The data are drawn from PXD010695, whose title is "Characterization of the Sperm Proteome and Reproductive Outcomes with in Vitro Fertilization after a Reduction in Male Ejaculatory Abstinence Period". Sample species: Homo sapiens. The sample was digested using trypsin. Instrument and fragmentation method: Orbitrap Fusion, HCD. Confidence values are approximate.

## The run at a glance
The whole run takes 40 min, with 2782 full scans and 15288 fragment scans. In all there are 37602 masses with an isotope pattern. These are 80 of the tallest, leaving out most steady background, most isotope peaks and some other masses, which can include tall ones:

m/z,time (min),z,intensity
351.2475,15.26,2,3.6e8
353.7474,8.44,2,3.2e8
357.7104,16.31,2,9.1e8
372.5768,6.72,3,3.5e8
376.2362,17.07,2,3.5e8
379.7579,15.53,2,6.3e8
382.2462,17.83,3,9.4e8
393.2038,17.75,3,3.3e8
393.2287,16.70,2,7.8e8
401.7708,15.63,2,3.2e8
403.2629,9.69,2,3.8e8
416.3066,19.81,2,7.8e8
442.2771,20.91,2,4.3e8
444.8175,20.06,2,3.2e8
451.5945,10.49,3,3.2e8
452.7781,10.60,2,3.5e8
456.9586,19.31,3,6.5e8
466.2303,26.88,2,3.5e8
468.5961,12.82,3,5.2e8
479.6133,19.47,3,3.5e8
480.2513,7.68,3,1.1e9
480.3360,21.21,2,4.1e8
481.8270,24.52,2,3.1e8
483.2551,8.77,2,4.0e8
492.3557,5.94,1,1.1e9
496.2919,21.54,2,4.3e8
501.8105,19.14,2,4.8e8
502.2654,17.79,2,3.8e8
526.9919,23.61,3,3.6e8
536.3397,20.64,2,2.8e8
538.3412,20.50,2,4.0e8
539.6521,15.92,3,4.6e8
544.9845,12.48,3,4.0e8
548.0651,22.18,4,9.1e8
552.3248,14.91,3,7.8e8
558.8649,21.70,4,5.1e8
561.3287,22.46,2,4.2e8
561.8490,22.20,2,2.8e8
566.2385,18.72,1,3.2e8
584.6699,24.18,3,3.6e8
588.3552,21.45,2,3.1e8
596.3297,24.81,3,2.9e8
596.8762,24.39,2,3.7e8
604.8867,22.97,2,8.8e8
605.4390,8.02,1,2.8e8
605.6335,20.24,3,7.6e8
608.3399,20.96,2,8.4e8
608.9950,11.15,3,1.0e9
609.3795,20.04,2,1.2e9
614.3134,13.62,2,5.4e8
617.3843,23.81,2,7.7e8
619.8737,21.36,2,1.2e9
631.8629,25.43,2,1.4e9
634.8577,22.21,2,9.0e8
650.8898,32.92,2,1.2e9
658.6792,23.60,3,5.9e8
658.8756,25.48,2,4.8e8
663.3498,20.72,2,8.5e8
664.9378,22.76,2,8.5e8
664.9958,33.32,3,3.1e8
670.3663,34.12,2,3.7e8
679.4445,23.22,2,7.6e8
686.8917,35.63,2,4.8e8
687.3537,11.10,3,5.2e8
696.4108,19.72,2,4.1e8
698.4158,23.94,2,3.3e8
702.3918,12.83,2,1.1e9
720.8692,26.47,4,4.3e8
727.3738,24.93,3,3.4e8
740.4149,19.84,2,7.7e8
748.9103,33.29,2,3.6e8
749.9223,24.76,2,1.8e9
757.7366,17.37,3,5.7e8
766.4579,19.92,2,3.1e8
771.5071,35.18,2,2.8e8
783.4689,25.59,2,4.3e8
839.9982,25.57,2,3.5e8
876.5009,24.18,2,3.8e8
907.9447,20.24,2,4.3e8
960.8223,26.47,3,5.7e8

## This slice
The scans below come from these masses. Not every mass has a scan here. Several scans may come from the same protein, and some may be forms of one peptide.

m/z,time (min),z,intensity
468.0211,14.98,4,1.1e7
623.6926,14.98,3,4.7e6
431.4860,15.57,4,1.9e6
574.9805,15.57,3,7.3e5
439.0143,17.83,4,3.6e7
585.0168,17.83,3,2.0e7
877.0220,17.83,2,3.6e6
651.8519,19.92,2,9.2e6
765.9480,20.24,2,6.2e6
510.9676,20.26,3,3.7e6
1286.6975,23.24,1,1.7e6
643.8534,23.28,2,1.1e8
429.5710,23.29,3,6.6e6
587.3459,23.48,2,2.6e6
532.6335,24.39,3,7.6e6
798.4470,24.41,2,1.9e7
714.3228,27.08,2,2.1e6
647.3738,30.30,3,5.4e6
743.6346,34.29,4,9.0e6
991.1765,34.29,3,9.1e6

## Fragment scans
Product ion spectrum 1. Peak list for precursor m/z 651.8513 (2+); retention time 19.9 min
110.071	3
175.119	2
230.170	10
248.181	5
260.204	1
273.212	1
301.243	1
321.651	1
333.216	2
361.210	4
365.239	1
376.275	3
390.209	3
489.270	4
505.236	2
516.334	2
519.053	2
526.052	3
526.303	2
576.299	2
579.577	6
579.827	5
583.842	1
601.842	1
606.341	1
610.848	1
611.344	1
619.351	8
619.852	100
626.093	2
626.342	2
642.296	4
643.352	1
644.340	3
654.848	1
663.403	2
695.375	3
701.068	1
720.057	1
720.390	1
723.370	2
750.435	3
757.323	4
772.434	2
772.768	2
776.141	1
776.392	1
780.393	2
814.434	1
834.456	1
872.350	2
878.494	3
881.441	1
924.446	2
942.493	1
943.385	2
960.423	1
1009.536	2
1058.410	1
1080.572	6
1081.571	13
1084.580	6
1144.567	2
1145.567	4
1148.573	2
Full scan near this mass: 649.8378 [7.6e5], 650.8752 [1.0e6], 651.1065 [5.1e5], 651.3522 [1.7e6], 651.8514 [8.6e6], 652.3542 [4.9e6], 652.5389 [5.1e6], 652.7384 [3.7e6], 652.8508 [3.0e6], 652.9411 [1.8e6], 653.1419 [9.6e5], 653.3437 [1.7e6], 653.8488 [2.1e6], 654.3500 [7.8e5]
Likeliest peptide: [+229.1629]-MQSFGM[+15.9949]K[+229.1629] - 90%
Annotation:
m/z 376.275: y_1
m/z 814.434: y_5
m/z 942.493: y_6
m/z 361.210: b_1
m/z 489.270: b_2
m/z 576.299: b_3
m/z 723.370: b_4
m/z 780.393: b_5
m/z 516.334: y_3-CH4SO
m/z 663.403: y_4-CH4SO
m/z 750.435: y_5-CH4SO
m/z 878.494: y_6-CH4SO
m/z 333.216: a_1
m/z 695.375: a_4
m/z 619.852: precursor-CH4SO²⁺
m/z 230.170: cleaved tag

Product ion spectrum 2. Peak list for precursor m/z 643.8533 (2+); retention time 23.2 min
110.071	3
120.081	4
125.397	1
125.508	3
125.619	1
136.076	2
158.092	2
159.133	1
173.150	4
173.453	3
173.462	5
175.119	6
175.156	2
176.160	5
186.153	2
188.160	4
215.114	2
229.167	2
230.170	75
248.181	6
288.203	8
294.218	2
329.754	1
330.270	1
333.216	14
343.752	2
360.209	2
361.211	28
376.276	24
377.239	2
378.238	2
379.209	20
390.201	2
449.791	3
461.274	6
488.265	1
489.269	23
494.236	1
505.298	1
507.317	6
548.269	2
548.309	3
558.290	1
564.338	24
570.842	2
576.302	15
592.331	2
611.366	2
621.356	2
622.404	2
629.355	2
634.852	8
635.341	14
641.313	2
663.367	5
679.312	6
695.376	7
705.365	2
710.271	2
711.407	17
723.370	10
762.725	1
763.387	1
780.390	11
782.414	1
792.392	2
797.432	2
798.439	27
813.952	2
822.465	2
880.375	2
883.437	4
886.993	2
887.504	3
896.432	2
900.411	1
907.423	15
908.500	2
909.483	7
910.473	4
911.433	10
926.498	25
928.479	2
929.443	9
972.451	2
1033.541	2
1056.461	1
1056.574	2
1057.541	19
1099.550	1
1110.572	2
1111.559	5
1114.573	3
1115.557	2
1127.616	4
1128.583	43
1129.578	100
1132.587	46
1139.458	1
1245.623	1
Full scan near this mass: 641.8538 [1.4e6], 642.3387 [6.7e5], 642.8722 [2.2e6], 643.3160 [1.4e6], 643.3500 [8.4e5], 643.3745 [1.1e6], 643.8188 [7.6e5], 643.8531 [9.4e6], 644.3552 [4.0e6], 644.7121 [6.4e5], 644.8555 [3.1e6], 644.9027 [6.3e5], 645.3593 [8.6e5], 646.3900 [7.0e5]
Against scan 1, this peptide measures about 16.00 Da lighter. Recurring here: that scan's b_1, b_2, b_3, b_4, b_5 and y_1. Shifted by that mass: that scan's y_5 to 798.439, y_6 to 926.498.
Likeliest peptide: [+229.1629]-MQSFGMK[+229.1629] - 99%
Annotation:
m/z 376.276: y_1
m/z 507.317: y_2
m/z 564.338: y_3
m/z 711.407: y_4
m/z 798.439: y_5
m/z 926.498: y_6
m/z 361.211: b_1
m/z 489.269: b_2
m/z 576.302: b_3
m/z 723.370: b_4
m/z 780.390: b_5
m/z 911.433: b_6
m/z 558.290: b_3-H2O
m/z 705.365: b_4-H2O
m/z 333.216: a_1
m/z 461.274: a_2
m/z 548.309: a_3
m/z 695.376: a_4
m/z 883.437: a_6
m/z 634.852: precursor-H2O²⁺
m/z 635.341: precursor-NH3²⁺
m/z 120.081: imm(F)
m/z 230.170: cleaved tag

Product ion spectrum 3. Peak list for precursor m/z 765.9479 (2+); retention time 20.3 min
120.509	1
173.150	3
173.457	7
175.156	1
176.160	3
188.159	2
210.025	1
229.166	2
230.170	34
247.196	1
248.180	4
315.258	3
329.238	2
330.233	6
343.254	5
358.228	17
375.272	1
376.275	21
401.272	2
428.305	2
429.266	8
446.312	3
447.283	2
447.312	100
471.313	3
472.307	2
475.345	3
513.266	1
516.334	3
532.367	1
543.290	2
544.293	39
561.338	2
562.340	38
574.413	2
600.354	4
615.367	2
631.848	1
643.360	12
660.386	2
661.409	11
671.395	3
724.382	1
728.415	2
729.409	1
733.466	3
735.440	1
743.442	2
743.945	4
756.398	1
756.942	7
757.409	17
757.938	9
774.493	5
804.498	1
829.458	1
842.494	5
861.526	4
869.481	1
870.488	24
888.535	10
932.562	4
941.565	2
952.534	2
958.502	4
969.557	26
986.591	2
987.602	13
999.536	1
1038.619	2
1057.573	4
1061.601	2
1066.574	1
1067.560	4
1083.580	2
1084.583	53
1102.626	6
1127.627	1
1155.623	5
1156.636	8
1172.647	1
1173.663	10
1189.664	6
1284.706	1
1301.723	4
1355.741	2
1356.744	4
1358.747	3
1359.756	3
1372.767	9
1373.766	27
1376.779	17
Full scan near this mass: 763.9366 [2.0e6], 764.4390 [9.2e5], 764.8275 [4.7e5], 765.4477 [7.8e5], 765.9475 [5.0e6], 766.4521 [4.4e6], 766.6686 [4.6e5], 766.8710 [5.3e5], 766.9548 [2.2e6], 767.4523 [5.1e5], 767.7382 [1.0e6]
Likeliest peptide: [+229.1629]-QADVNLVN[+0.9840]AK[+229.1629] - 99%
Annotation:
m/z 376.275: y_1
m/z 447.312: y_2
m/z 562.340: y_3
m/z 661.409: y_4
m/z 774.493: y_5
m/z 888.535: y_6
m/z 987.602: y_7
m/z 1102.626: y_8
m/z 1173.663: y_9
m/z 358.228: b_1
m/z 429.266: b_2
m/z 544.293: b_3
m/z 643.360: b_4
m/z 757.409: b_5
m/z 870.488: b_6
m/z 969.557: b_7
m/z 1084.583: b_8
m/z 1155.623: b_9
m/z 1156.636: y_9-NH3
m/z 952.534: b_7-NH3
m/z 1066.574: b_8-H2O
m/z 1067.560: b_8-NH3
m/z 330.233: a_1
m/z 401.272: a_2
m/z 615.367: a_4
m/z 729.409: a_5
m/z 842.494: a_6
m/z 941.565: a_7
m/z 1127.627: a_9
m/z 756.942: precursor-H2O²⁺
m/z 230.170: cleaved tag

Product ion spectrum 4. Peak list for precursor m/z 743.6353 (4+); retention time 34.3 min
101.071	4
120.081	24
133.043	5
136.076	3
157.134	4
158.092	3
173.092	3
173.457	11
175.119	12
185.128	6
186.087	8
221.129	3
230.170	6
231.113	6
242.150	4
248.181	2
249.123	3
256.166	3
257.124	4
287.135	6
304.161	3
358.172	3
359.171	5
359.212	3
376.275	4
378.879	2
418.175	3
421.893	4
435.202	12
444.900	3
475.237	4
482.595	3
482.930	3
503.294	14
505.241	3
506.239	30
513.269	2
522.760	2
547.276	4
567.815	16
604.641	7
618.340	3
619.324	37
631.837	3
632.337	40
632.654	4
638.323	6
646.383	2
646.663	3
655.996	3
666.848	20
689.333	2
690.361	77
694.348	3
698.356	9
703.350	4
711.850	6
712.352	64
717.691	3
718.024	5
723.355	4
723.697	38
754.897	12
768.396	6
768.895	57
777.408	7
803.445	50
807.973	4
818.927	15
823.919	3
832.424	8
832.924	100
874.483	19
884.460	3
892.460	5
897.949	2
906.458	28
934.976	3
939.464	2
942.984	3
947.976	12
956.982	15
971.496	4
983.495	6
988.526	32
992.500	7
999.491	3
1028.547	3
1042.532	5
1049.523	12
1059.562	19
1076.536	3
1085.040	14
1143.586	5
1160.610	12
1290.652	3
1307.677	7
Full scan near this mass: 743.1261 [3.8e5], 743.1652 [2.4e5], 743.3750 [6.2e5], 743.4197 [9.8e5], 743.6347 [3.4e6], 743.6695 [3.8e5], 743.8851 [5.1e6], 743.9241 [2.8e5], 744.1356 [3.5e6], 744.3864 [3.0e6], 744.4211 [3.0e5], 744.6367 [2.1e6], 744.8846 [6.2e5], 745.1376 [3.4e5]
Likeliest peptide: [+229.1629]-EGMTK[+229.1629]EEC[+57.0215]LQFTANALALAMER - 99%
Annotation:
m/z 175.119: y_1
m/z 304.161: y_2
m/z 435.202: y_3
m/z 506.239: y_4
m/z 619.324: y_5
m/z 690.361: y_6
m/z 803.445: y_7
m/z 874.483: y_8
m/z 988.526: y_9
m/z 1059.562: y_10
m/z 1160.610: y_11
m/z 1307.677: y_12
m/z 359.212: b_1
m/z 547.276: b_3
m/z 503.294: b_5²⁺
m/z 567.815: b_6²⁺
m/z 632.337: b_7²⁺
m/z 712.352: b_8²⁺
m/z 768.895: b_9²⁺
m/z 832.924: b_10²⁺
m/z 906.458: b_11²⁺
m/z 956.982: b_12²⁺
m/z 992.500: b_13²⁺
m/z 1049.523: b_14²⁺
m/z 1085.040: b_15²⁺
m/z 158.092: y_1-NH3
m/z 287.135: y_2-NH3
m/z 418.175: y_3-NH3
m/z 971.496: y_9-NH3
m/z 1042.532: y_10-NH3
m/z 1143.586: y_11-NH3
m/z 1290.652: y_12-NH3
m/z 703.350: b_8-H2O²⁺
m/z 823.919: b_10-H2O²⁺
m/z 897.949: b_11-NH3²⁺
m/z 947.976: b_12-H2O²⁺
m/z 983.495: b_13-H2O²⁺
m/z 1076.536: b_15-NH3²⁺
m/z 157.134: int. AL-CO
m/z 173.092: int. TA
m/z 185.128: int. AL
m/z 186.087: int. AN
m/z 221.129: int. FT-CO
m/z 231.113: int. FT-H2O
m/z 242.150: int. LQ
m/z 249.123: int. FT
m/z 256.166: int. ALA
m/z 257.124: int. ANA
m/z 358.172: int. TANA
m/z 101.071: imm(Q)
m/z 120.081: imm(F)
m/z 133.043: imm(C(cam))
m/z 230.170: cleaved tag

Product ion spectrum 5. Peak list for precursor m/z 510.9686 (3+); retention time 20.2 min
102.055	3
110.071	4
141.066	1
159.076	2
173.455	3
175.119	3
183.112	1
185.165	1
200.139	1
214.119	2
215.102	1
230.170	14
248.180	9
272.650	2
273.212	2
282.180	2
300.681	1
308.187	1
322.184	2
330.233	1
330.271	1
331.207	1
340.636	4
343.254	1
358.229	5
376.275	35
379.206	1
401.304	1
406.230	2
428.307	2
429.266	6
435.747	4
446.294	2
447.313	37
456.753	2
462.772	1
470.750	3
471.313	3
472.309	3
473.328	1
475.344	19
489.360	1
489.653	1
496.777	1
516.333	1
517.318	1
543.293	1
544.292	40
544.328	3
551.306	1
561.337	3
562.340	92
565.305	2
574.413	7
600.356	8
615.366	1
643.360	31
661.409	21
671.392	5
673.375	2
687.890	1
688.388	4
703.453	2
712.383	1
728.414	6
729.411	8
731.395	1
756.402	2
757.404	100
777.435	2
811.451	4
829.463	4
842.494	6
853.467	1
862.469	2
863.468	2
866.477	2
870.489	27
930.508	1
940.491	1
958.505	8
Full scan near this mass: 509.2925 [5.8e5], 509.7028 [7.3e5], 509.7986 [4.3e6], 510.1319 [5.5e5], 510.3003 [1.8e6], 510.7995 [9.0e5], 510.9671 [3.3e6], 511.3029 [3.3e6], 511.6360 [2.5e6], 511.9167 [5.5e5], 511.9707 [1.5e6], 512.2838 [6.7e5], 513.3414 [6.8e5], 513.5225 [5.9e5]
Same neutral mass as scan 3, in a different charge state and at about the same time. Recurring here: scan 3's b_3, b_4, b_5, b_6, y_1, y_2, y_3 and y_4.
Likeliest peptide: [+229.1629]-QADVNLVN[+0.9840]AK[+229.1629] - 99%
Annotation:
m/z 376.275: y_1
m/z 447.313: y_2
m/z 562.340: y_3
m/z 661.409: y_4
m/z 331.207: y_4²⁺
m/z 358.229: b_1
m/z 429.266: b_2
m/z 544.292: b_3
m/z 643.360: b_4
m/z 757.404: b_5
m/z 870.489: b_6
m/z 544.328: y_3-H2O
m/z 853.467: b_6-NH3
m/z 330.233: a_1
m/z 615.366: a_4
m/z 729.411: a_5
m/z 842.494: a_6
m/z 214.119: int. VN
m/z 215.102: int. DV
m/z 230.170: cleaved tag

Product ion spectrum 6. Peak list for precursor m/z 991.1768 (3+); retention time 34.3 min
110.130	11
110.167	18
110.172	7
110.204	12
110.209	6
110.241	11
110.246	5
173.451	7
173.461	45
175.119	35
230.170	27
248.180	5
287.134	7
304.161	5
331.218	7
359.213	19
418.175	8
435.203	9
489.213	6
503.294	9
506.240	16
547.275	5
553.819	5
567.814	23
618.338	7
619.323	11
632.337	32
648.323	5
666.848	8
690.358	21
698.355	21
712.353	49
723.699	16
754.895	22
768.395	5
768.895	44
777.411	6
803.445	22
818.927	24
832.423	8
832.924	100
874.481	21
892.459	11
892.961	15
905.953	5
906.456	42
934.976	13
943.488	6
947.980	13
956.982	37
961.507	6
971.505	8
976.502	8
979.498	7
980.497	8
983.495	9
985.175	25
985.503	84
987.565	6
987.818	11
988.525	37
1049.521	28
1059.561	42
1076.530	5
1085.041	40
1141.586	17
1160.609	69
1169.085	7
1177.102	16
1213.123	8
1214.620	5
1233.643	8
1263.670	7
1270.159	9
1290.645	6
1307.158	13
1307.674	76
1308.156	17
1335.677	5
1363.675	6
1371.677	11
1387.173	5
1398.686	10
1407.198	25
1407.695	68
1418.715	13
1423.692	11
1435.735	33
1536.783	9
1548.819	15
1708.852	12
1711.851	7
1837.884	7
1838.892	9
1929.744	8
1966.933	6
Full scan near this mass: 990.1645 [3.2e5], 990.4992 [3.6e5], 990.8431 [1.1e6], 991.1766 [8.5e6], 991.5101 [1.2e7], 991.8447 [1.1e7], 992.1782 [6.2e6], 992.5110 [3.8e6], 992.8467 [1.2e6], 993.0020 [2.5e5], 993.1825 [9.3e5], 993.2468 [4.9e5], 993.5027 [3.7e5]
Same neutral mass as scan 4, at another charge and at about the same time. Recurring here: scan 4's y_5, y_6, y_7, y_8, y_9, y_10, y_11 and y_12.
Likeliest peptide: [+229.1629]-EGMTK[+229.1629]EEC[+57.0215]LQFTANALALAMER - 99%
Annotation:
m/z 175.119: y_1
m/z 304.161: y_2
m/z 435.203: y_3
m/z 506.240: y_4
m/z 619.323: y_5
m/z 690.358: y_6
m/z 803.445: y_7
m/z 874.481: y_8
m/z 988.525: y_9
m/z 1059.561: y_10
m/z 1160.609: y_11
m/z 1307.674: y_12
m/z 1435.735: y_13
m/z 1548.819: y_14
m/z 1708.852: y_15
m/z 1837.884: y_16
m/z 1966.933: y_17
m/z 1213.123: y_19²⁺
m/z 1307.158: y_21²⁺
m/z 359.213: b_1
m/z 547.275: b_3
m/z 648.323: b_4
m/z 503.294: b_5²⁺
m/z 567.814: b_6²⁺
m/z 1263.670: b_7
m/z 632.337: b_7²⁺
m/z 1423.692: b_8
m/z 712.353: b_8²⁺
m/z 1536.783: b_9
m/z 768.895: b_9²⁺
m/z 832.924: b_10²⁺
m/z 906.456: b_11²⁺
m/z 956.982: b_12²⁺
m/z 1049.521: b_14²⁺
m/z 1085.041: b_15²⁺
m/z 1141.586: b_16²⁺
m/z 1177.102: b_17²⁺
m/z 1233.643: b_18²⁺
m/z 287.134: y_2-NH3
m/z 418.175: y_3-NH3
m/z 489.213: y_4-NH3
m/z 971.505: y_9-NH3
m/z 1290.645: y_12-NH3
m/z 1418.715: y_13-NH3
m/z 987.565: b_5-H2O
m/z 947.980: b_12-H2O²⁺
m/z 983.495: b_13-H2O²⁺
m/z 1076.530: b_15-NH3²⁺
m/z 331.218: a_1
m/z 985.175: precursor-H2O³⁺
m/z 985.503: precursor-NH3³⁺
m/z 230.170: cleaved tag
m/z 1838.892: y_16 isotope

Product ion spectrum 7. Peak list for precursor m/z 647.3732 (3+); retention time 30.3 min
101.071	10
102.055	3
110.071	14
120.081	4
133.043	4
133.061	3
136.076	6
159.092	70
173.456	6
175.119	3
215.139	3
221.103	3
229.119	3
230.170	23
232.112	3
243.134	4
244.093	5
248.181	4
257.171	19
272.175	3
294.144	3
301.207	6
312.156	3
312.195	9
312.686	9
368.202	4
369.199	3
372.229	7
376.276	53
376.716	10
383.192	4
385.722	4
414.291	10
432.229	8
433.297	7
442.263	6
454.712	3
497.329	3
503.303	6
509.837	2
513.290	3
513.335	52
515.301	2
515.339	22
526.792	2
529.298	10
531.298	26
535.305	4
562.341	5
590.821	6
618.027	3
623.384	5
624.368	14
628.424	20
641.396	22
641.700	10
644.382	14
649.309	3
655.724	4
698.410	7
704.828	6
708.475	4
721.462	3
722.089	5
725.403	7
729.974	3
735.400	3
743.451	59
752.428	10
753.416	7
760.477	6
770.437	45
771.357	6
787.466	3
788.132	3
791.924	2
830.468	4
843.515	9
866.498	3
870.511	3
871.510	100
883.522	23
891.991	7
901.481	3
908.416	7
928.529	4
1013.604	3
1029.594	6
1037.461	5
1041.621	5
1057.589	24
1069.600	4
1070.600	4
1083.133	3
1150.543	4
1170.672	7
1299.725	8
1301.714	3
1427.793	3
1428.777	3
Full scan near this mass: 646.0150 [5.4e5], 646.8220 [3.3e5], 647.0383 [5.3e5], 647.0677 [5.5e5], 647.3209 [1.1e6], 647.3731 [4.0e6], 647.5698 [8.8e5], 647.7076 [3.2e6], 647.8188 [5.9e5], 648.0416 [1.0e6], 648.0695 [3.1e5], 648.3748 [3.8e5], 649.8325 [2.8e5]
Likeliest peptide: [+229.1629]-ALTLDQWLEQHK[+229.1629] - 99%
Annotation:
m/z 376.276: y_1
m/z 513.335: y_2
m/z 257.171: y_2²⁺
m/z 641.396: y_3
m/z 770.437: y_4
m/z 385.722: y_4²⁺
m/z 883.522: y_5
m/z 442.263: y_5²⁺
m/z 1069.600: y_6
m/z 535.305: y_6²⁺
m/z 301.207: b_1
m/z 414.291: b_2
m/z 515.339: b_3
m/z 628.424: b_4
m/z 743.451: b_5
m/z 871.510: b_6
m/z 1057.589: b_7
m/z 1170.672: b_8
m/z 1299.725: b_9
m/z 623.384: y_3-H2O
m/z 624.368: y_3-NH3
m/z 312.686: y_3-NH3²⁺
m/z 752.428: y_4-H2O
m/z 753.416: y_4-NH3
m/z 376.716: y_4-H2O²⁺
m/z 866.498: y_5-NH3
m/z 526.792: y_6-NH3²⁺
m/z 590.821: y_7-NH3²⁺
m/z 497.329: b_3-H2O
m/z 843.515: a_6
m/z 1029.594: a_7
m/z 641.700: precursor-NH3³⁺
m/z 215.139: int. LT
m/z 229.119: int. LD
m/z 243.134: int. LE
m/z 244.093: int. DQ
m/z 101.071: imm(Q)
m/z 102.055: imm(E)
m/z 110.071: imm(H)
m/z 159.092: imm(W)
m/z 230.170: cleaved tag
m/z 1070.600: y_6 isotope

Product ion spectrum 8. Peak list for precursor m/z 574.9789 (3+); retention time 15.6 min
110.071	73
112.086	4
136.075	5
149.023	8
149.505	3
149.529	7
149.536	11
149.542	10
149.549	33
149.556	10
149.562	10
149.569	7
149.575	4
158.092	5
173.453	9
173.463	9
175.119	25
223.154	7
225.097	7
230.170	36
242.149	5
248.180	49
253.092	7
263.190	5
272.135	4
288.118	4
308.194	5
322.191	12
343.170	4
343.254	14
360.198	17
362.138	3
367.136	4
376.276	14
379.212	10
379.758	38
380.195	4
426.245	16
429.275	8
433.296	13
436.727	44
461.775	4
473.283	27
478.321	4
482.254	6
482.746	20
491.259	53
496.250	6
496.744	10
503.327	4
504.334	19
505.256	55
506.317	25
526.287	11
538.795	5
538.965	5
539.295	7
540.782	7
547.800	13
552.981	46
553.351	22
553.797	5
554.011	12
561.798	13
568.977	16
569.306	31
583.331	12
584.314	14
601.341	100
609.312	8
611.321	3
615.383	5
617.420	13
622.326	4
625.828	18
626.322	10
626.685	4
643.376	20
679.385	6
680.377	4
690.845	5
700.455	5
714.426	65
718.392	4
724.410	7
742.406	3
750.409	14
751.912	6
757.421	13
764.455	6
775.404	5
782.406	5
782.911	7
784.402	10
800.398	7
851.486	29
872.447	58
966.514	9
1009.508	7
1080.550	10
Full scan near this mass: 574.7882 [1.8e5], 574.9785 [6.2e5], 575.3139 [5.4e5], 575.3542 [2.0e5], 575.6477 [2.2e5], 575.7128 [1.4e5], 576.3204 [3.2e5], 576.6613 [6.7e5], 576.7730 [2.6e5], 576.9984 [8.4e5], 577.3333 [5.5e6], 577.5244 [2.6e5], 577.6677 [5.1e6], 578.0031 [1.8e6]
Likeliest peptide: [+229.1629]-LYHNDHIQIANR - 99%
Annotation:
m/z 175.119: y_1
m/z 360.198: y_3
m/z 473.283: y_4
m/z 601.341: y_5
m/z 714.426: y_6
m/z 851.486: y_7
m/z 426.245: y_7²⁺
m/z 966.514: y_8
m/z 1080.550: y_9
m/z 540.782: y_9²⁺
m/z 609.312: y_10²⁺
m/z 690.845: y_11²⁺
m/z 343.254: b_1
m/z 506.317: b_2
m/z 643.376: b_3
m/z 322.191: b_3²⁺
m/z 757.421: b_4
m/z 379.212: b_4²⁺
m/z 872.447: b_5
m/z 436.727: b_5²⁺
m/z 1009.508: b_6
m/z 505.256: b_6²⁺
m/z 561.798: b_7²⁺
m/z 625.828: b_8²⁺
m/z 158.092: y_1-NH3
m/z 272.135: y_2-NH3
m/z 343.170: y_3-NH3
m/z 584.314: y_5-NH3
m/z 496.250: b_6-H2O²⁺
m/z 496.744: b_6-NH3²⁺
m/z 478.321: a_2
m/z 615.383: a_3
m/z 568.977: precursor-H2O³⁺
m/z 569.306: precursor-NH3³⁺
m/z 225.097: int. DH-CO
m/z 242.149: int. IQ
m/z 253.092: int. DH
m/z 367.136: int. HND
m/z 110.071: imm(H)
m/z 112.086: imm(R-NH3)
m/z 136.075: imm(Y)
m/z 230.170: cleaved tag

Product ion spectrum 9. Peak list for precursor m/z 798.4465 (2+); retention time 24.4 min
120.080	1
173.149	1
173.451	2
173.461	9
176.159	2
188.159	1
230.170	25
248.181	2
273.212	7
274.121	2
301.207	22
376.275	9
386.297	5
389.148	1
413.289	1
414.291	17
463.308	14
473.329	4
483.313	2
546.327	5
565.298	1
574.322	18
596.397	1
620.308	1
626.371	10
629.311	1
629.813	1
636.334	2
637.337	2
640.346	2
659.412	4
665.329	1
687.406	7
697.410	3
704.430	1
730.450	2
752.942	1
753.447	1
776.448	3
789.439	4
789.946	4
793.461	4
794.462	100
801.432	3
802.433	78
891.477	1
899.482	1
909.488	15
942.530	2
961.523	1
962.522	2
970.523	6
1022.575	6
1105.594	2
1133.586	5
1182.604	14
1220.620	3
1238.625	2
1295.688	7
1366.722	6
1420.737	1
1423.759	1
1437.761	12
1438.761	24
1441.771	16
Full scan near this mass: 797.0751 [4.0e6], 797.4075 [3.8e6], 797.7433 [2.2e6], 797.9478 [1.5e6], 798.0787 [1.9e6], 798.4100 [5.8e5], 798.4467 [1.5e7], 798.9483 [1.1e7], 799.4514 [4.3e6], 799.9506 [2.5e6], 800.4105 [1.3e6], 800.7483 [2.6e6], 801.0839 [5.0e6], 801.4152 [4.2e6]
Likeliest peptide: [+229.1629]-AIC[+57.0215]IDPAYSK[+229.1629] - 99%
Annotation:
m/z 376.275: y_1
m/z 463.308: y_2
m/z 626.371: y_3
m/z 697.410: y_4
m/z 794.462: y_5
m/z 909.488: y_6
m/z 1022.575: y_7
m/z 1182.604: y_8
m/z 1295.688: y_9
m/z 301.207: b_1
m/z 414.291: b_2
m/z 574.322: b_3
m/z 687.406: b_4
m/z 802.433: b_5
m/z 899.482: b_6
m/z 970.523: b_7
m/z 1133.586: b_8
m/z 1220.620: b_9
m/z 776.448: y_5-H2O
m/z 891.477: y_6-H2O
m/z 273.212: a_1
m/z 386.297: a_2
m/z 546.327: a_3
m/z 659.412: a_4
m/z 942.530: a_7
m/z 1105.594: a_8
m/z 789.439: precursor-H2O²⁺
m/z 274.121: int. IC[+57.0215]
m/z 389.148: int. C[+57.0215]ID
m/z 230.170: cleaved tag
m/z 789.946: precursor-H2O²⁺ isotope

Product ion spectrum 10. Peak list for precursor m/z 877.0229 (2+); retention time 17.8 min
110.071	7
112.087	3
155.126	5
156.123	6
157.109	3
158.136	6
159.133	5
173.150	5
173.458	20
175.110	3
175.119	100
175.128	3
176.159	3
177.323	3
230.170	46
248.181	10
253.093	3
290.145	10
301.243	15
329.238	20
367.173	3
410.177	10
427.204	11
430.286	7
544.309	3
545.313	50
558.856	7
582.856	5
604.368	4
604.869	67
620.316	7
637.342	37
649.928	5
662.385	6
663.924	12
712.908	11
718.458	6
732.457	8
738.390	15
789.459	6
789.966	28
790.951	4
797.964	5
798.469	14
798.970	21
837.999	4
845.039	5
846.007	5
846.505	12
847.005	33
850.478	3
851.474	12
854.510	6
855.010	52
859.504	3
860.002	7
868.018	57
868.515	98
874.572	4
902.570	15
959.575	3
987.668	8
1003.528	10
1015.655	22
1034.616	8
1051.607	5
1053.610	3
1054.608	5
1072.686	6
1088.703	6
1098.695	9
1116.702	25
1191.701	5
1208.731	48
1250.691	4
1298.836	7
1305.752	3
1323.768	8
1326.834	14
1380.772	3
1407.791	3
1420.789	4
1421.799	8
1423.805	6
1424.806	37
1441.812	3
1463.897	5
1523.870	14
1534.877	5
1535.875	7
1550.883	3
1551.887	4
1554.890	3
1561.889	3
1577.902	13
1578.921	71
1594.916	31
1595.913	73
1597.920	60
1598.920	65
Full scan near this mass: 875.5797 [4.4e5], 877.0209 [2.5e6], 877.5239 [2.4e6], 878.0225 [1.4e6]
Likeliest peptide: [+229.1629]-VTDK[+229.1629]LTPIHDR - 99%
Annotation:
m/z 175.119: y_1
m/z 290.145: y_2
m/z 427.204: y_3
m/z 637.342: y_5
m/z 738.390: y_6
m/z 851.474: y_7
m/z 1208.731: y_8
m/z 604.869: y_8²⁺
m/z 1323.768: y_9
m/z 662.385: y_9²⁺
m/z 1424.806: y_10
m/z 712.908: y_10²⁺
m/z 329.238: b_1
m/z 430.286: b_2
m/z 545.313: b_3
m/z 902.570: b_4
m/z 1015.655: b_5
m/z 1116.702: b_6
m/z 558.856: b_6²⁺
m/z 1326.834: b_8
m/z 663.924: b_8²⁺
m/z 1463.897: b_9
m/z 732.457: b_9²⁺
m/z 1578.921: b_10
m/z 789.966: b_10²⁺
m/z 157.109: y_1-H2O
m/z 410.177: y_3-NH3
m/z 620.316: y_5-NH3
m/z 1191.701: y_8-NH3
m/z 1305.752: y_9-H2O
m/z 1407.791: y_10-NH3
m/z 1098.695: b_6-H2O
m/z 1561.889: b_10-NH3
m/z 301.243: a_1
m/z 874.572: a_4
m/z 1088.703: a_6
m/z 868.018: precursor-H2O²⁺
m/z 868.515: precursor-NH3²⁺
m/z 253.093: int. HD
m/z 110.071: imm(H)
m/z 112.087: imm(R-NH3)
m/z 230.170: cleaved tag

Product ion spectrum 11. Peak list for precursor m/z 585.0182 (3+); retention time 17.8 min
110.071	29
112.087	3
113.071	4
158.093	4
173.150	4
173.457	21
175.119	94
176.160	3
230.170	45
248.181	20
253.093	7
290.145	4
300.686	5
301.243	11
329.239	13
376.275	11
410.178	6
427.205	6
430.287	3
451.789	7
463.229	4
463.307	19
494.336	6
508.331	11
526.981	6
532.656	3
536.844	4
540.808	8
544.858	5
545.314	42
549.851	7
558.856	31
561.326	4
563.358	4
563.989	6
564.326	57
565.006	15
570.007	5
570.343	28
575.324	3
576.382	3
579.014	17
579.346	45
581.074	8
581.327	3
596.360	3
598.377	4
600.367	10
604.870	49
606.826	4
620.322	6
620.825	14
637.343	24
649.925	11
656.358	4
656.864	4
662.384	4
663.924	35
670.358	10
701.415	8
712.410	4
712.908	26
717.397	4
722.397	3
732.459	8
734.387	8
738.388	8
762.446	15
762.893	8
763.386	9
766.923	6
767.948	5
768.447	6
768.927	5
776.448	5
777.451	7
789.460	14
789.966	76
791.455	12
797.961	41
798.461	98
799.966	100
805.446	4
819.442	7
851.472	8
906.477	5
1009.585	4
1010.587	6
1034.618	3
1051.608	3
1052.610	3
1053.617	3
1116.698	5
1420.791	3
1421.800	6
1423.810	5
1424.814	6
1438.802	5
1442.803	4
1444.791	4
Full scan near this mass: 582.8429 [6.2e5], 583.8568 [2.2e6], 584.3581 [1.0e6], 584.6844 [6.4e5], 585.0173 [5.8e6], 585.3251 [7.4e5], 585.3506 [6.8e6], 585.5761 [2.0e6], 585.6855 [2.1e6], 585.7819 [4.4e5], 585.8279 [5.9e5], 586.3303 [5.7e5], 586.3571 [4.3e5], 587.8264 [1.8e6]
The same neutral mass as scan 10, in a different charge state and at about the same time. The peaks in common include scan 10's y_3, y_5, y_6, y_7, y_8²⁺, y_9²⁺, y_10 and y_10²⁺.
Likeliest peptide: [+229.1629]-VTDK[+229.1629]LTPIHDR - 99%
Annotation:
m/z 175.119: y_1
m/z 290.145: y_2
m/z 427.205: y_3
m/z 637.343: y_5
m/z 738.388: y_6
m/z 851.472: y_7
m/z 604.870: y_8²⁺
m/z 662.384: y_9²⁺
m/z 1424.814: y_10
m/z 712.908: y_10²⁺
m/z 329.239: b_1
m/z 430.287: b_2
m/z 545.314: b_3
m/z 451.789: b_4²⁺
m/z 508.331: b_5²⁺
m/z 1116.698: b_6
m/z 558.856: b_6²⁺
m/z 663.924: b_8²⁺
m/z 732.459: b_9²⁺
m/z 789.966: b_10²⁺
m/z 158.093: y_1-NH3
m/z 410.178: y_3-NH3
m/z 620.322: y_5-NH3
m/z 596.360: y_8-NH3²⁺
m/z 549.851: b_6-H2O²⁺
m/z 598.377: b_7-H2O²⁺
m/z 301.243: a_1
m/z 579.014: precursor-H2O³⁺
m/z 579.346: precursor-NH3³⁺
m/z 253.093: int. HD
m/z 463.229: int. PIHD
m/z 110.071: imm(H)
m/z 112.087: imm(R-NH3)
m/z 230.170: cleaved tag

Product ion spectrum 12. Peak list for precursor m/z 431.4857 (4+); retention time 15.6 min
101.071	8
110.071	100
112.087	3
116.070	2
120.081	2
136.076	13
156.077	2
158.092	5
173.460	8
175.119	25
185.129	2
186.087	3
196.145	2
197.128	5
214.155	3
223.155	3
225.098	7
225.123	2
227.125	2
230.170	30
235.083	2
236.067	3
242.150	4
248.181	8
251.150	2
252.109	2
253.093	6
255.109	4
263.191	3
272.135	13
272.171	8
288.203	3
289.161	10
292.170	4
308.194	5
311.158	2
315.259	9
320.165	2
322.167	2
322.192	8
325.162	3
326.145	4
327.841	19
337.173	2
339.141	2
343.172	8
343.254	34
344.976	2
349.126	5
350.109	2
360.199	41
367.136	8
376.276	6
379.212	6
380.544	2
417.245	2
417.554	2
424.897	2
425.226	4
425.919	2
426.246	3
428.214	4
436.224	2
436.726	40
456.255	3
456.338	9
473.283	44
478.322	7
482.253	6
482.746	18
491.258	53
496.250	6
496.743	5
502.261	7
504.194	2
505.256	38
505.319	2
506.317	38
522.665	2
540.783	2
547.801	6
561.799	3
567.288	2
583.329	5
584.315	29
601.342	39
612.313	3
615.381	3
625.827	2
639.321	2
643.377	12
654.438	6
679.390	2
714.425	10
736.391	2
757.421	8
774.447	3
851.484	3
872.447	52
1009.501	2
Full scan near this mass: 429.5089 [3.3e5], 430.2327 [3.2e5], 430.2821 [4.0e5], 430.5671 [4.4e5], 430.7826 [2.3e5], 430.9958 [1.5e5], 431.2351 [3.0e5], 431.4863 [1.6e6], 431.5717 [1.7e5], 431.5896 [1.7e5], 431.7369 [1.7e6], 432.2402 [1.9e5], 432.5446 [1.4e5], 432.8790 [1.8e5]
Same neutral mass as scan 8, in a different charge state and at about the same time. Recurring here: scan 8's y_1, y_3, y_4, y_5, y_6, y_7, y_7²⁺ and y_9²⁺.
Likeliest peptide: [+229.1629]-LYHNDHIQIANR - 99%
Annotation:
m/z 175.119: y_1
m/z 289.161: y_2
m/z 360.199: y_3
m/z 473.283: y_4
m/z 601.342: y_5
m/z 714.425: y_6
m/z 851.484: y_7
m/z 426.246: y_7²⁺
m/z 540.783: y_9²⁺
m/z 343.254: b_1
m/z 506.317: b_2
m/z 643.377: b_3
m/z 322.192: b_3²⁺
m/z 757.421: b_4
m/z 379.212: b_4²⁺
m/z 872.447: b_5
m/z 436.726: b_5²⁺
m/z 1009.501: b_6
m/z 505.256: b_6²⁺
m/z 337.173: b_6³⁺
m/z 561.799: b_7²⁺
m/z 625.827: b_8²⁺
m/z 417.554: b_8³⁺
m/z 158.092: y_1-NH3
m/z 272.135: y_2-NH3
m/z 343.172: y_3-NH3
m/z 456.255: y_4-NH3
m/z 584.315: y_5-NH3
m/z 428.214: b_5-NH3²⁺
m/z 496.250: b_6-H2O²⁺
m/z 496.743: b_6-NH3²⁺
m/z 315.259: a_1
m/z 478.322: a_2
m/z 615.381: a_3
m/z 185.129: int. IA
m/z 186.087: int. AN
m/z 214.155: int. IQ-CO
m/z 223.155: int. HI-CO
m/z 225.098: int. DH-CO
m/z 242.150: int. IQ
m/z 251.150: int. HI
m/z 252.109: int. HN
m/z 253.093: int. DH
m/z 367.136: int. HND
m/z 504.194: int. HNDH
m/z 101.071: imm(Q)
m/z 110.071: imm(H)
m/z 112.087: imm(R-NH3)
m/z 136.076: imm(Y)
m/z 230.170: cleaved tag

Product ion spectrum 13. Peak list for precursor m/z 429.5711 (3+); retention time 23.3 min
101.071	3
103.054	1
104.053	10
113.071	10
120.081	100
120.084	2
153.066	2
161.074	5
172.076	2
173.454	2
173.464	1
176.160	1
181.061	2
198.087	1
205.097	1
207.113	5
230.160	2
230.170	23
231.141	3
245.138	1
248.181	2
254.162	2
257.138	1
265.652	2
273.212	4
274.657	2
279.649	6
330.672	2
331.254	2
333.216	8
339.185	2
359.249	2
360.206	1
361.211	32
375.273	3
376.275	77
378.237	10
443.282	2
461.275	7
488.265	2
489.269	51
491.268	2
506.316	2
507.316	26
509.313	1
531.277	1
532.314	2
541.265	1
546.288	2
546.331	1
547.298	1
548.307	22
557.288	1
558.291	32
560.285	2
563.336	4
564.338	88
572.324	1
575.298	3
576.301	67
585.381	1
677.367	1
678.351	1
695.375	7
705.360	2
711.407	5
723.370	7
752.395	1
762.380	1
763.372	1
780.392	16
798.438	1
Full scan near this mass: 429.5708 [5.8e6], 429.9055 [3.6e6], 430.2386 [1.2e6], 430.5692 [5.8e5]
Same neutral mass as scan 2, in a different charge state and at about the same time. The peaks in common include scan 2's b_3, b_4, b_5, y_1, y_2, y_3, y_4 and y_5.
Likeliest peptide: [+229.1629]-MQSFGMK[+229.1629] - 99%
Annotation:
m/z 376.275: y_1
m/z 507.316: y_2
m/z 254.162: y_2²⁺
m/z 564.338: y_3
m/z 711.407: y_4
m/z 798.438: y_5
m/z 361.211: b_1
m/z 489.269: b_2
m/z 576.301: b_3
m/z 723.370: b_4
m/z 780.392: b_5
m/z 359.249: y_1-NH3
m/z 546.331: y_3-H2O
m/z 558.291: b_3-H2O
m/z 705.360: b_4-H2O
m/z 762.380: b_5-H2O
m/z 763.372: b_5-NH3
m/z 333.216: a_1
m/z 461.275: a_2
m/z 548.307: a_3
m/z 695.375: a_4
m/z 752.395: a_5
m/z 205.097: int. FG
m/z 101.071: imm(Q)
m/z 104.053: imm(M)
m/z 120.081: imm(F)
m/z 230.170: cleaved tag

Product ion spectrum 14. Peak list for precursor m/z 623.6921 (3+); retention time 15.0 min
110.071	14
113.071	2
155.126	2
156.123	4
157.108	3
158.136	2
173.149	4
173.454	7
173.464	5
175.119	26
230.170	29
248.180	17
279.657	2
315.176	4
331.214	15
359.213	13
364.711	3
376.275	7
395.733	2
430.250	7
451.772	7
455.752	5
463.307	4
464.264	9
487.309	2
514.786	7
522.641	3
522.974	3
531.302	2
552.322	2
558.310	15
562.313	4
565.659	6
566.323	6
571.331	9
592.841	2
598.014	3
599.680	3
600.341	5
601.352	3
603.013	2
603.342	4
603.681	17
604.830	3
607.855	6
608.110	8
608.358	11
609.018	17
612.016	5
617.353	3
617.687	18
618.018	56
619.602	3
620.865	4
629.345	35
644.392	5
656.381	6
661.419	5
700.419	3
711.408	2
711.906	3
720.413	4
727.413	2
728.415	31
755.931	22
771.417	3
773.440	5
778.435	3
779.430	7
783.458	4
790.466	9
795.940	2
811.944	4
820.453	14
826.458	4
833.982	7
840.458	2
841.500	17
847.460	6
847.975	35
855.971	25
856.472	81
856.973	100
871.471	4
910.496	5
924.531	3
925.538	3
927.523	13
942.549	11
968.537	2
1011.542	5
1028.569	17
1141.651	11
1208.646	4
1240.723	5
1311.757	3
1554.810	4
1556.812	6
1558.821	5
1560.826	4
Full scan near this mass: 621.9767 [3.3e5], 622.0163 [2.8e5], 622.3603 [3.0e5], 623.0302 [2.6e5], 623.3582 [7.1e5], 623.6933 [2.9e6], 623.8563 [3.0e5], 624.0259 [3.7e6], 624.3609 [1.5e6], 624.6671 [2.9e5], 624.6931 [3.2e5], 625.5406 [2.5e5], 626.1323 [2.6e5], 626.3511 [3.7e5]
Likeliest peptide: [+229.1629]-EAQAVLTHEK[+229.1629]ER - 99%
Annotation:
m/z 175.119: y_1
m/z 661.419: y_3
m/z 331.214: y_3²⁺
m/z 790.466: y_4
m/z 395.733: y_4²⁺
m/z 927.523: y_5
m/z 464.264: y_5²⁺
m/z 1028.569: y_6
m/z 514.786: y_6²⁺
m/z 1141.651: y_7
m/z 571.331: y_7²⁺
m/z 1240.723: y_8
m/z 620.865: y_8²⁺
m/z 1311.757: y_9
m/z 656.381: y_9²⁺
m/z 720.413: y_10²⁺
m/z 755.931: y_11²⁺
m/z 359.213: b_1
m/z 430.250: b_2
m/z 558.310: b_3
m/z 629.345: b_4
m/z 728.415: b_5
m/z 841.500: b_6
m/z 942.549: b_7
m/z 1208.646: b_9
m/z 604.830: b_9²⁺
m/z 783.458: b_10²⁺
m/z 847.975: b_11²⁺
m/z 157.108: y_1-H2O
m/z 644.392: y_3-NH3
m/z 773.440: y_4-NH3
m/z 910.496: y_5-NH3
m/z 455.752: y_5-NH3²⁺
m/z 1011.542: y_6-NH3
m/z 711.408: y_10-H2O²⁺
m/z 711.906: y_10-NH3²⁺
m/z 924.531: b_7-H2O
m/z 531.302: b_8-H2O²⁺
m/z 601.352: a_4
m/z 700.419: a_5
m/z 617.687: precursor-H2O³⁺
m/z 618.018: precursor-NH3³⁺
m/z 487.309: int. EK[+229.1629]
m/z 110.071: imm(H)
m/z 230.170: cleaved tag
m/z 925.538: b_7-H2O isotope

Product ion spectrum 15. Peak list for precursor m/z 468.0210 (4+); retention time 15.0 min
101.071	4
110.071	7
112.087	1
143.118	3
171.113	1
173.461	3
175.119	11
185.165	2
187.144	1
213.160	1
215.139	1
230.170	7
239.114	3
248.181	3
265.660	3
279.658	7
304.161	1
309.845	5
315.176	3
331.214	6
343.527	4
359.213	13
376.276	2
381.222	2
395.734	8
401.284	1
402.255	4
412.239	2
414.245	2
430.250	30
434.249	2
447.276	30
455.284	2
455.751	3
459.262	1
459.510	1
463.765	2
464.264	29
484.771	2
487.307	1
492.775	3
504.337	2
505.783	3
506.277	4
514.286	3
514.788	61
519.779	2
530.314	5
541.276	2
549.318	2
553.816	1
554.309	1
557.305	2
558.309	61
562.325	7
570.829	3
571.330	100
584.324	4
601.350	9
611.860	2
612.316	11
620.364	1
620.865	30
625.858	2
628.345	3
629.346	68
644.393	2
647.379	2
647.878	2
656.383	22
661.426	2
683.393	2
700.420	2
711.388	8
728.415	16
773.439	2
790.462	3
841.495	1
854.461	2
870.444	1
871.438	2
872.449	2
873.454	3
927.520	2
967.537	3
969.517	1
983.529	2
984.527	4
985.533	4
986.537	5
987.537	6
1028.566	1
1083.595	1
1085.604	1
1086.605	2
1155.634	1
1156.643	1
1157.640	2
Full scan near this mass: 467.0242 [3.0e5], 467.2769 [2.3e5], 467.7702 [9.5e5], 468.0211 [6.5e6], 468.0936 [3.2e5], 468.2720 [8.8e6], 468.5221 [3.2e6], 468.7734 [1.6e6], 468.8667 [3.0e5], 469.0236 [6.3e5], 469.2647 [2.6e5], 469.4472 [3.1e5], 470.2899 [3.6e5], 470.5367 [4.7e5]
Same neutral mass as scan 14, at another charge and at about the same time. Recurring here: that scan's y_4²⁺, y_5, y_5²⁺, y_6, y_6²⁺, y_7²⁺, y_8²⁺ and y_9²⁺.
Likeliest peptide: [+229.1629]-EAQAVLTHEK[+229.1629]ER - 99%
Annotation:
m/z 175.119: y_1
m/z 304.161: y_2
m/z 331.214: y_3²⁺
m/z 790.462: y_4
m/z 395.734: y_4²⁺
m/z 927.520: y_5
m/z 464.264: y_5²⁺
m/z 309.845: y_5³⁺
m/z 1028.566: y_6
m/z 514.788: y_6²⁺
m/z 343.527: y_6³⁺
m/z 571.330: y_7²⁺
m/z 381.222: y_7³⁺
m/z 620.865: y_8²⁺
m/z 414.245: y_8³⁺
m/z 656.383: y_9²⁺
m/z 359.213: b_1
m/z 430.250: b_2
m/z 558.309: b_3
m/z 629.346: b_4
m/z 728.415: b_5
m/z 841.495: b_6
m/z 644.393: y_3-NH3
m/z 773.439: y_4-NH3
m/z 455.751: y_5-NH3²⁺
m/z 505.783: y_6-H2O²⁺
m/z 506.277: y_6-NH3²⁺
m/z 562.325: y_7-H2O²⁺
m/z 611.860: y_8-H2O²⁺
m/z 647.379: y_9-H2O²⁺
m/z 412.239: b_2-H2O
m/z 541.276: b_3-NH3
m/z 612.316: b_4-NH3
m/z 711.388: b_5-NH3
m/z 402.255: a_2
m/z 530.314: a_3
m/z 601.350: a_4
m/z 700.420: a_5
m/z 463.765: precursor-NH3⁴⁺
m/z 143.118: int. AV-CO
m/z 171.113: int. AV
m/z 185.165: int. VL-CO
m/z 187.144: int. LT-CO
m/z 213.160: int. VL
m/z 215.139: int. LT
m/z 239.114: int. TH
m/z 487.307: int. EK[+229.1629]
m/z 101.071: imm(Q)
m/z 110.071: imm(H)
m/z 112.087: imm(R-NH3)
m/z 230.170: cleaved tag
m/z 647.878: y_9-H2O²⁺ isotope

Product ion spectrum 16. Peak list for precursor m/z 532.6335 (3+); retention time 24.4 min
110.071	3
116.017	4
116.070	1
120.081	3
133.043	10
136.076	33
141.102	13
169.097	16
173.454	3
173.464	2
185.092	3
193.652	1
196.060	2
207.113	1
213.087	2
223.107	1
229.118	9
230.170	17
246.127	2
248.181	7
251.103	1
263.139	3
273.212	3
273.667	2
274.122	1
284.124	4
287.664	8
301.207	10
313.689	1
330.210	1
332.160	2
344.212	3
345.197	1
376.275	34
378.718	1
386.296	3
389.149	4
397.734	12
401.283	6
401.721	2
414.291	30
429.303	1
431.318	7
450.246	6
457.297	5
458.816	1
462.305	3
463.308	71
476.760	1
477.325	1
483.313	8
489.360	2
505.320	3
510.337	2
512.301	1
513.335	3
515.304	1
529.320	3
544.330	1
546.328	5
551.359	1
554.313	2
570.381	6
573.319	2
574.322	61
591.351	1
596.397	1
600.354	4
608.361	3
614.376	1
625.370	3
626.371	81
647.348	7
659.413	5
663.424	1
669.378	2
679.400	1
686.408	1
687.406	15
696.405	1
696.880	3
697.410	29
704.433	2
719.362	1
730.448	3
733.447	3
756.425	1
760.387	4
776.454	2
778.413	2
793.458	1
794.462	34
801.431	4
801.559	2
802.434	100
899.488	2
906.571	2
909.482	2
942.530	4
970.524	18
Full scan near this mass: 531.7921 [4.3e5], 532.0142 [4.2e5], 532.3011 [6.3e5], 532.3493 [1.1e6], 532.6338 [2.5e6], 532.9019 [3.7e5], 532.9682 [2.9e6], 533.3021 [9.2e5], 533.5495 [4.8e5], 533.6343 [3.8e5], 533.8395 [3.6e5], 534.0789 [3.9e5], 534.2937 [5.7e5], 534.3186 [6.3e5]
The same neutral mass as scan 9, at another charge and at about the same time. Recurring here: scan 9's b_6, b_7, y_1, y_2, y_3, y_4, y_5 and y_6.
Likeliest peptide: [+229.1629]-AIC[+57.0215]IDPAYSK[+229.1629] - 99%
Annotation:
m/z 376.275: y_1
m/z 463.308: y_2
m/z 626.371: y_3
m/z 313.689: y_3²⁺
m/z 697.410: y_4
m/z 794.462: y_5
m/z 397.734: y_5²⁺
m/z 909.482: y_6
m/z 301.207: b_1
m/z 414.291: b_2
m/z 574.322: b_3
m/z 687.406: b_4
m/z 802.434: b_5
m/z 899.488: b_6
m/z 970.524: b_7
m/z 608.361: y_3-H2O
m/z 679.400: y_4-H2O
m/z 776.454: y_5-H2O
m/z 273.212: a_1
m/z 386.296: a_2
m/z 546.328: a_3
m/z 659.413: a_4
m/z 942.530: a_7
m/z 141.102: int. PA-CO
m/z 169.097: int. PA
m/z 185.092: int. DP-CO
m/z 213.087: int. DP
m/z 223.107: int. YS-CO
m/z 229.118: int. ID
m/z 246.127: int. IC[+57.0215]-CO
m/z 251.103: int. YS
m/z 274.122: int. IC[+57.0215]
m/z 284.124: int. DPA
m/z 332.160: int. PAY
m/z 389.149: int. C[+57.0215]ID
m/z 133.043: imm(C(cam))
m/z 136.076: imm(Y)
m/z 230.170: cleaved tag

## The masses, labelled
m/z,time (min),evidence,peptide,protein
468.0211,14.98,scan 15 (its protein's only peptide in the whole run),[+229.1629]-EAQAVLTHEK[+229.1629]ER,TRIML1 (rests on one peptide)
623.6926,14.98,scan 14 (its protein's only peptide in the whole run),[+229.1629]-EAQAVLTHEK[+229.1629]ER,TRIML1 (rests on one peptide)
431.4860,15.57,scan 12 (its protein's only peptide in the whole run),[+229.1629]-LYHNDHIQIANR,CT47B1 (rests on one peptide)
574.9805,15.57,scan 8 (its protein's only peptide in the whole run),[+229.1629]-LYHNDHIQIANR,CT47B1 (rests on one peptide)
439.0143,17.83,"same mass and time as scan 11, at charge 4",[+229.1629]-VTDK[+229.1629]LTPIHDR,PSMB6
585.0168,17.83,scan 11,[+229.1629]-VTDK[+229.1629]LTPIHDR,PSMB6
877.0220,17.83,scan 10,[+229.1629]-VTDK[+229.1629]LTPIHDR,PSMB6
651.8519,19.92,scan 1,[+229.1629]-MQSFGM[+15.9949]K[+229.1629],PHGDH
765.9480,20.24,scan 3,[+229.1629]-QADVNLVN[+0.9840]AK[+229.1629],PHGDH
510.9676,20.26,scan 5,[+229.1629]-QADVNLVN[+0.9840]AK[+229.1629],PHGDH
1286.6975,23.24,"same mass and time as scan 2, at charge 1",[+229.1629]-MQSFGMK[+229.1629],PHGDH
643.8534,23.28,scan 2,[+229.1629]-MQSFGMK[+229.1629],PHGDH
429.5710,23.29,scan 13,[+229.1629]-MQSFGMK[+229.1629],PHGDH
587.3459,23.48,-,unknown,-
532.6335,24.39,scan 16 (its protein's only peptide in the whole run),[+229.1629]-AIC[+57.0215]IDPAYSK[+229.1629],SGTA (rests on one peptide)
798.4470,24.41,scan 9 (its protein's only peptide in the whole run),[+229.1629]-AIC[+57.0215]IDPAYSK[+229.1629],SGTA (rests on one peptide)
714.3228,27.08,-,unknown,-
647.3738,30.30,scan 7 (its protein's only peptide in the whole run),[+229.1629]-ALTLDQWLEQHK[+229.1629],NMRAL1 (rests on one peptide)
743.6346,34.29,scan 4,[+229.1629]-EGMTK[+229.1629]EEC[+57.0215]LQFTANALALAMER,PSMB6
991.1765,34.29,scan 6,[+229.1629]-EGMTK[+229.1629]EEC[+57.0215]LQFTANALALAMER,PSMB6

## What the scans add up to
- Scans 1, 2, 3, 5 and 13: 2 peptides of D-3-phosphoglycerate dehydrogenase (PHGDH, O43175). These scans cover residues 164-170 and 385-394 of its 533 residues.
- Scans 4, 6, 10 and 11: 2 peptides of Proteasome subunit beta type-6 (PSMB6, P28072). These scans cover residues 64-74 and 179-200 of its 239 residues.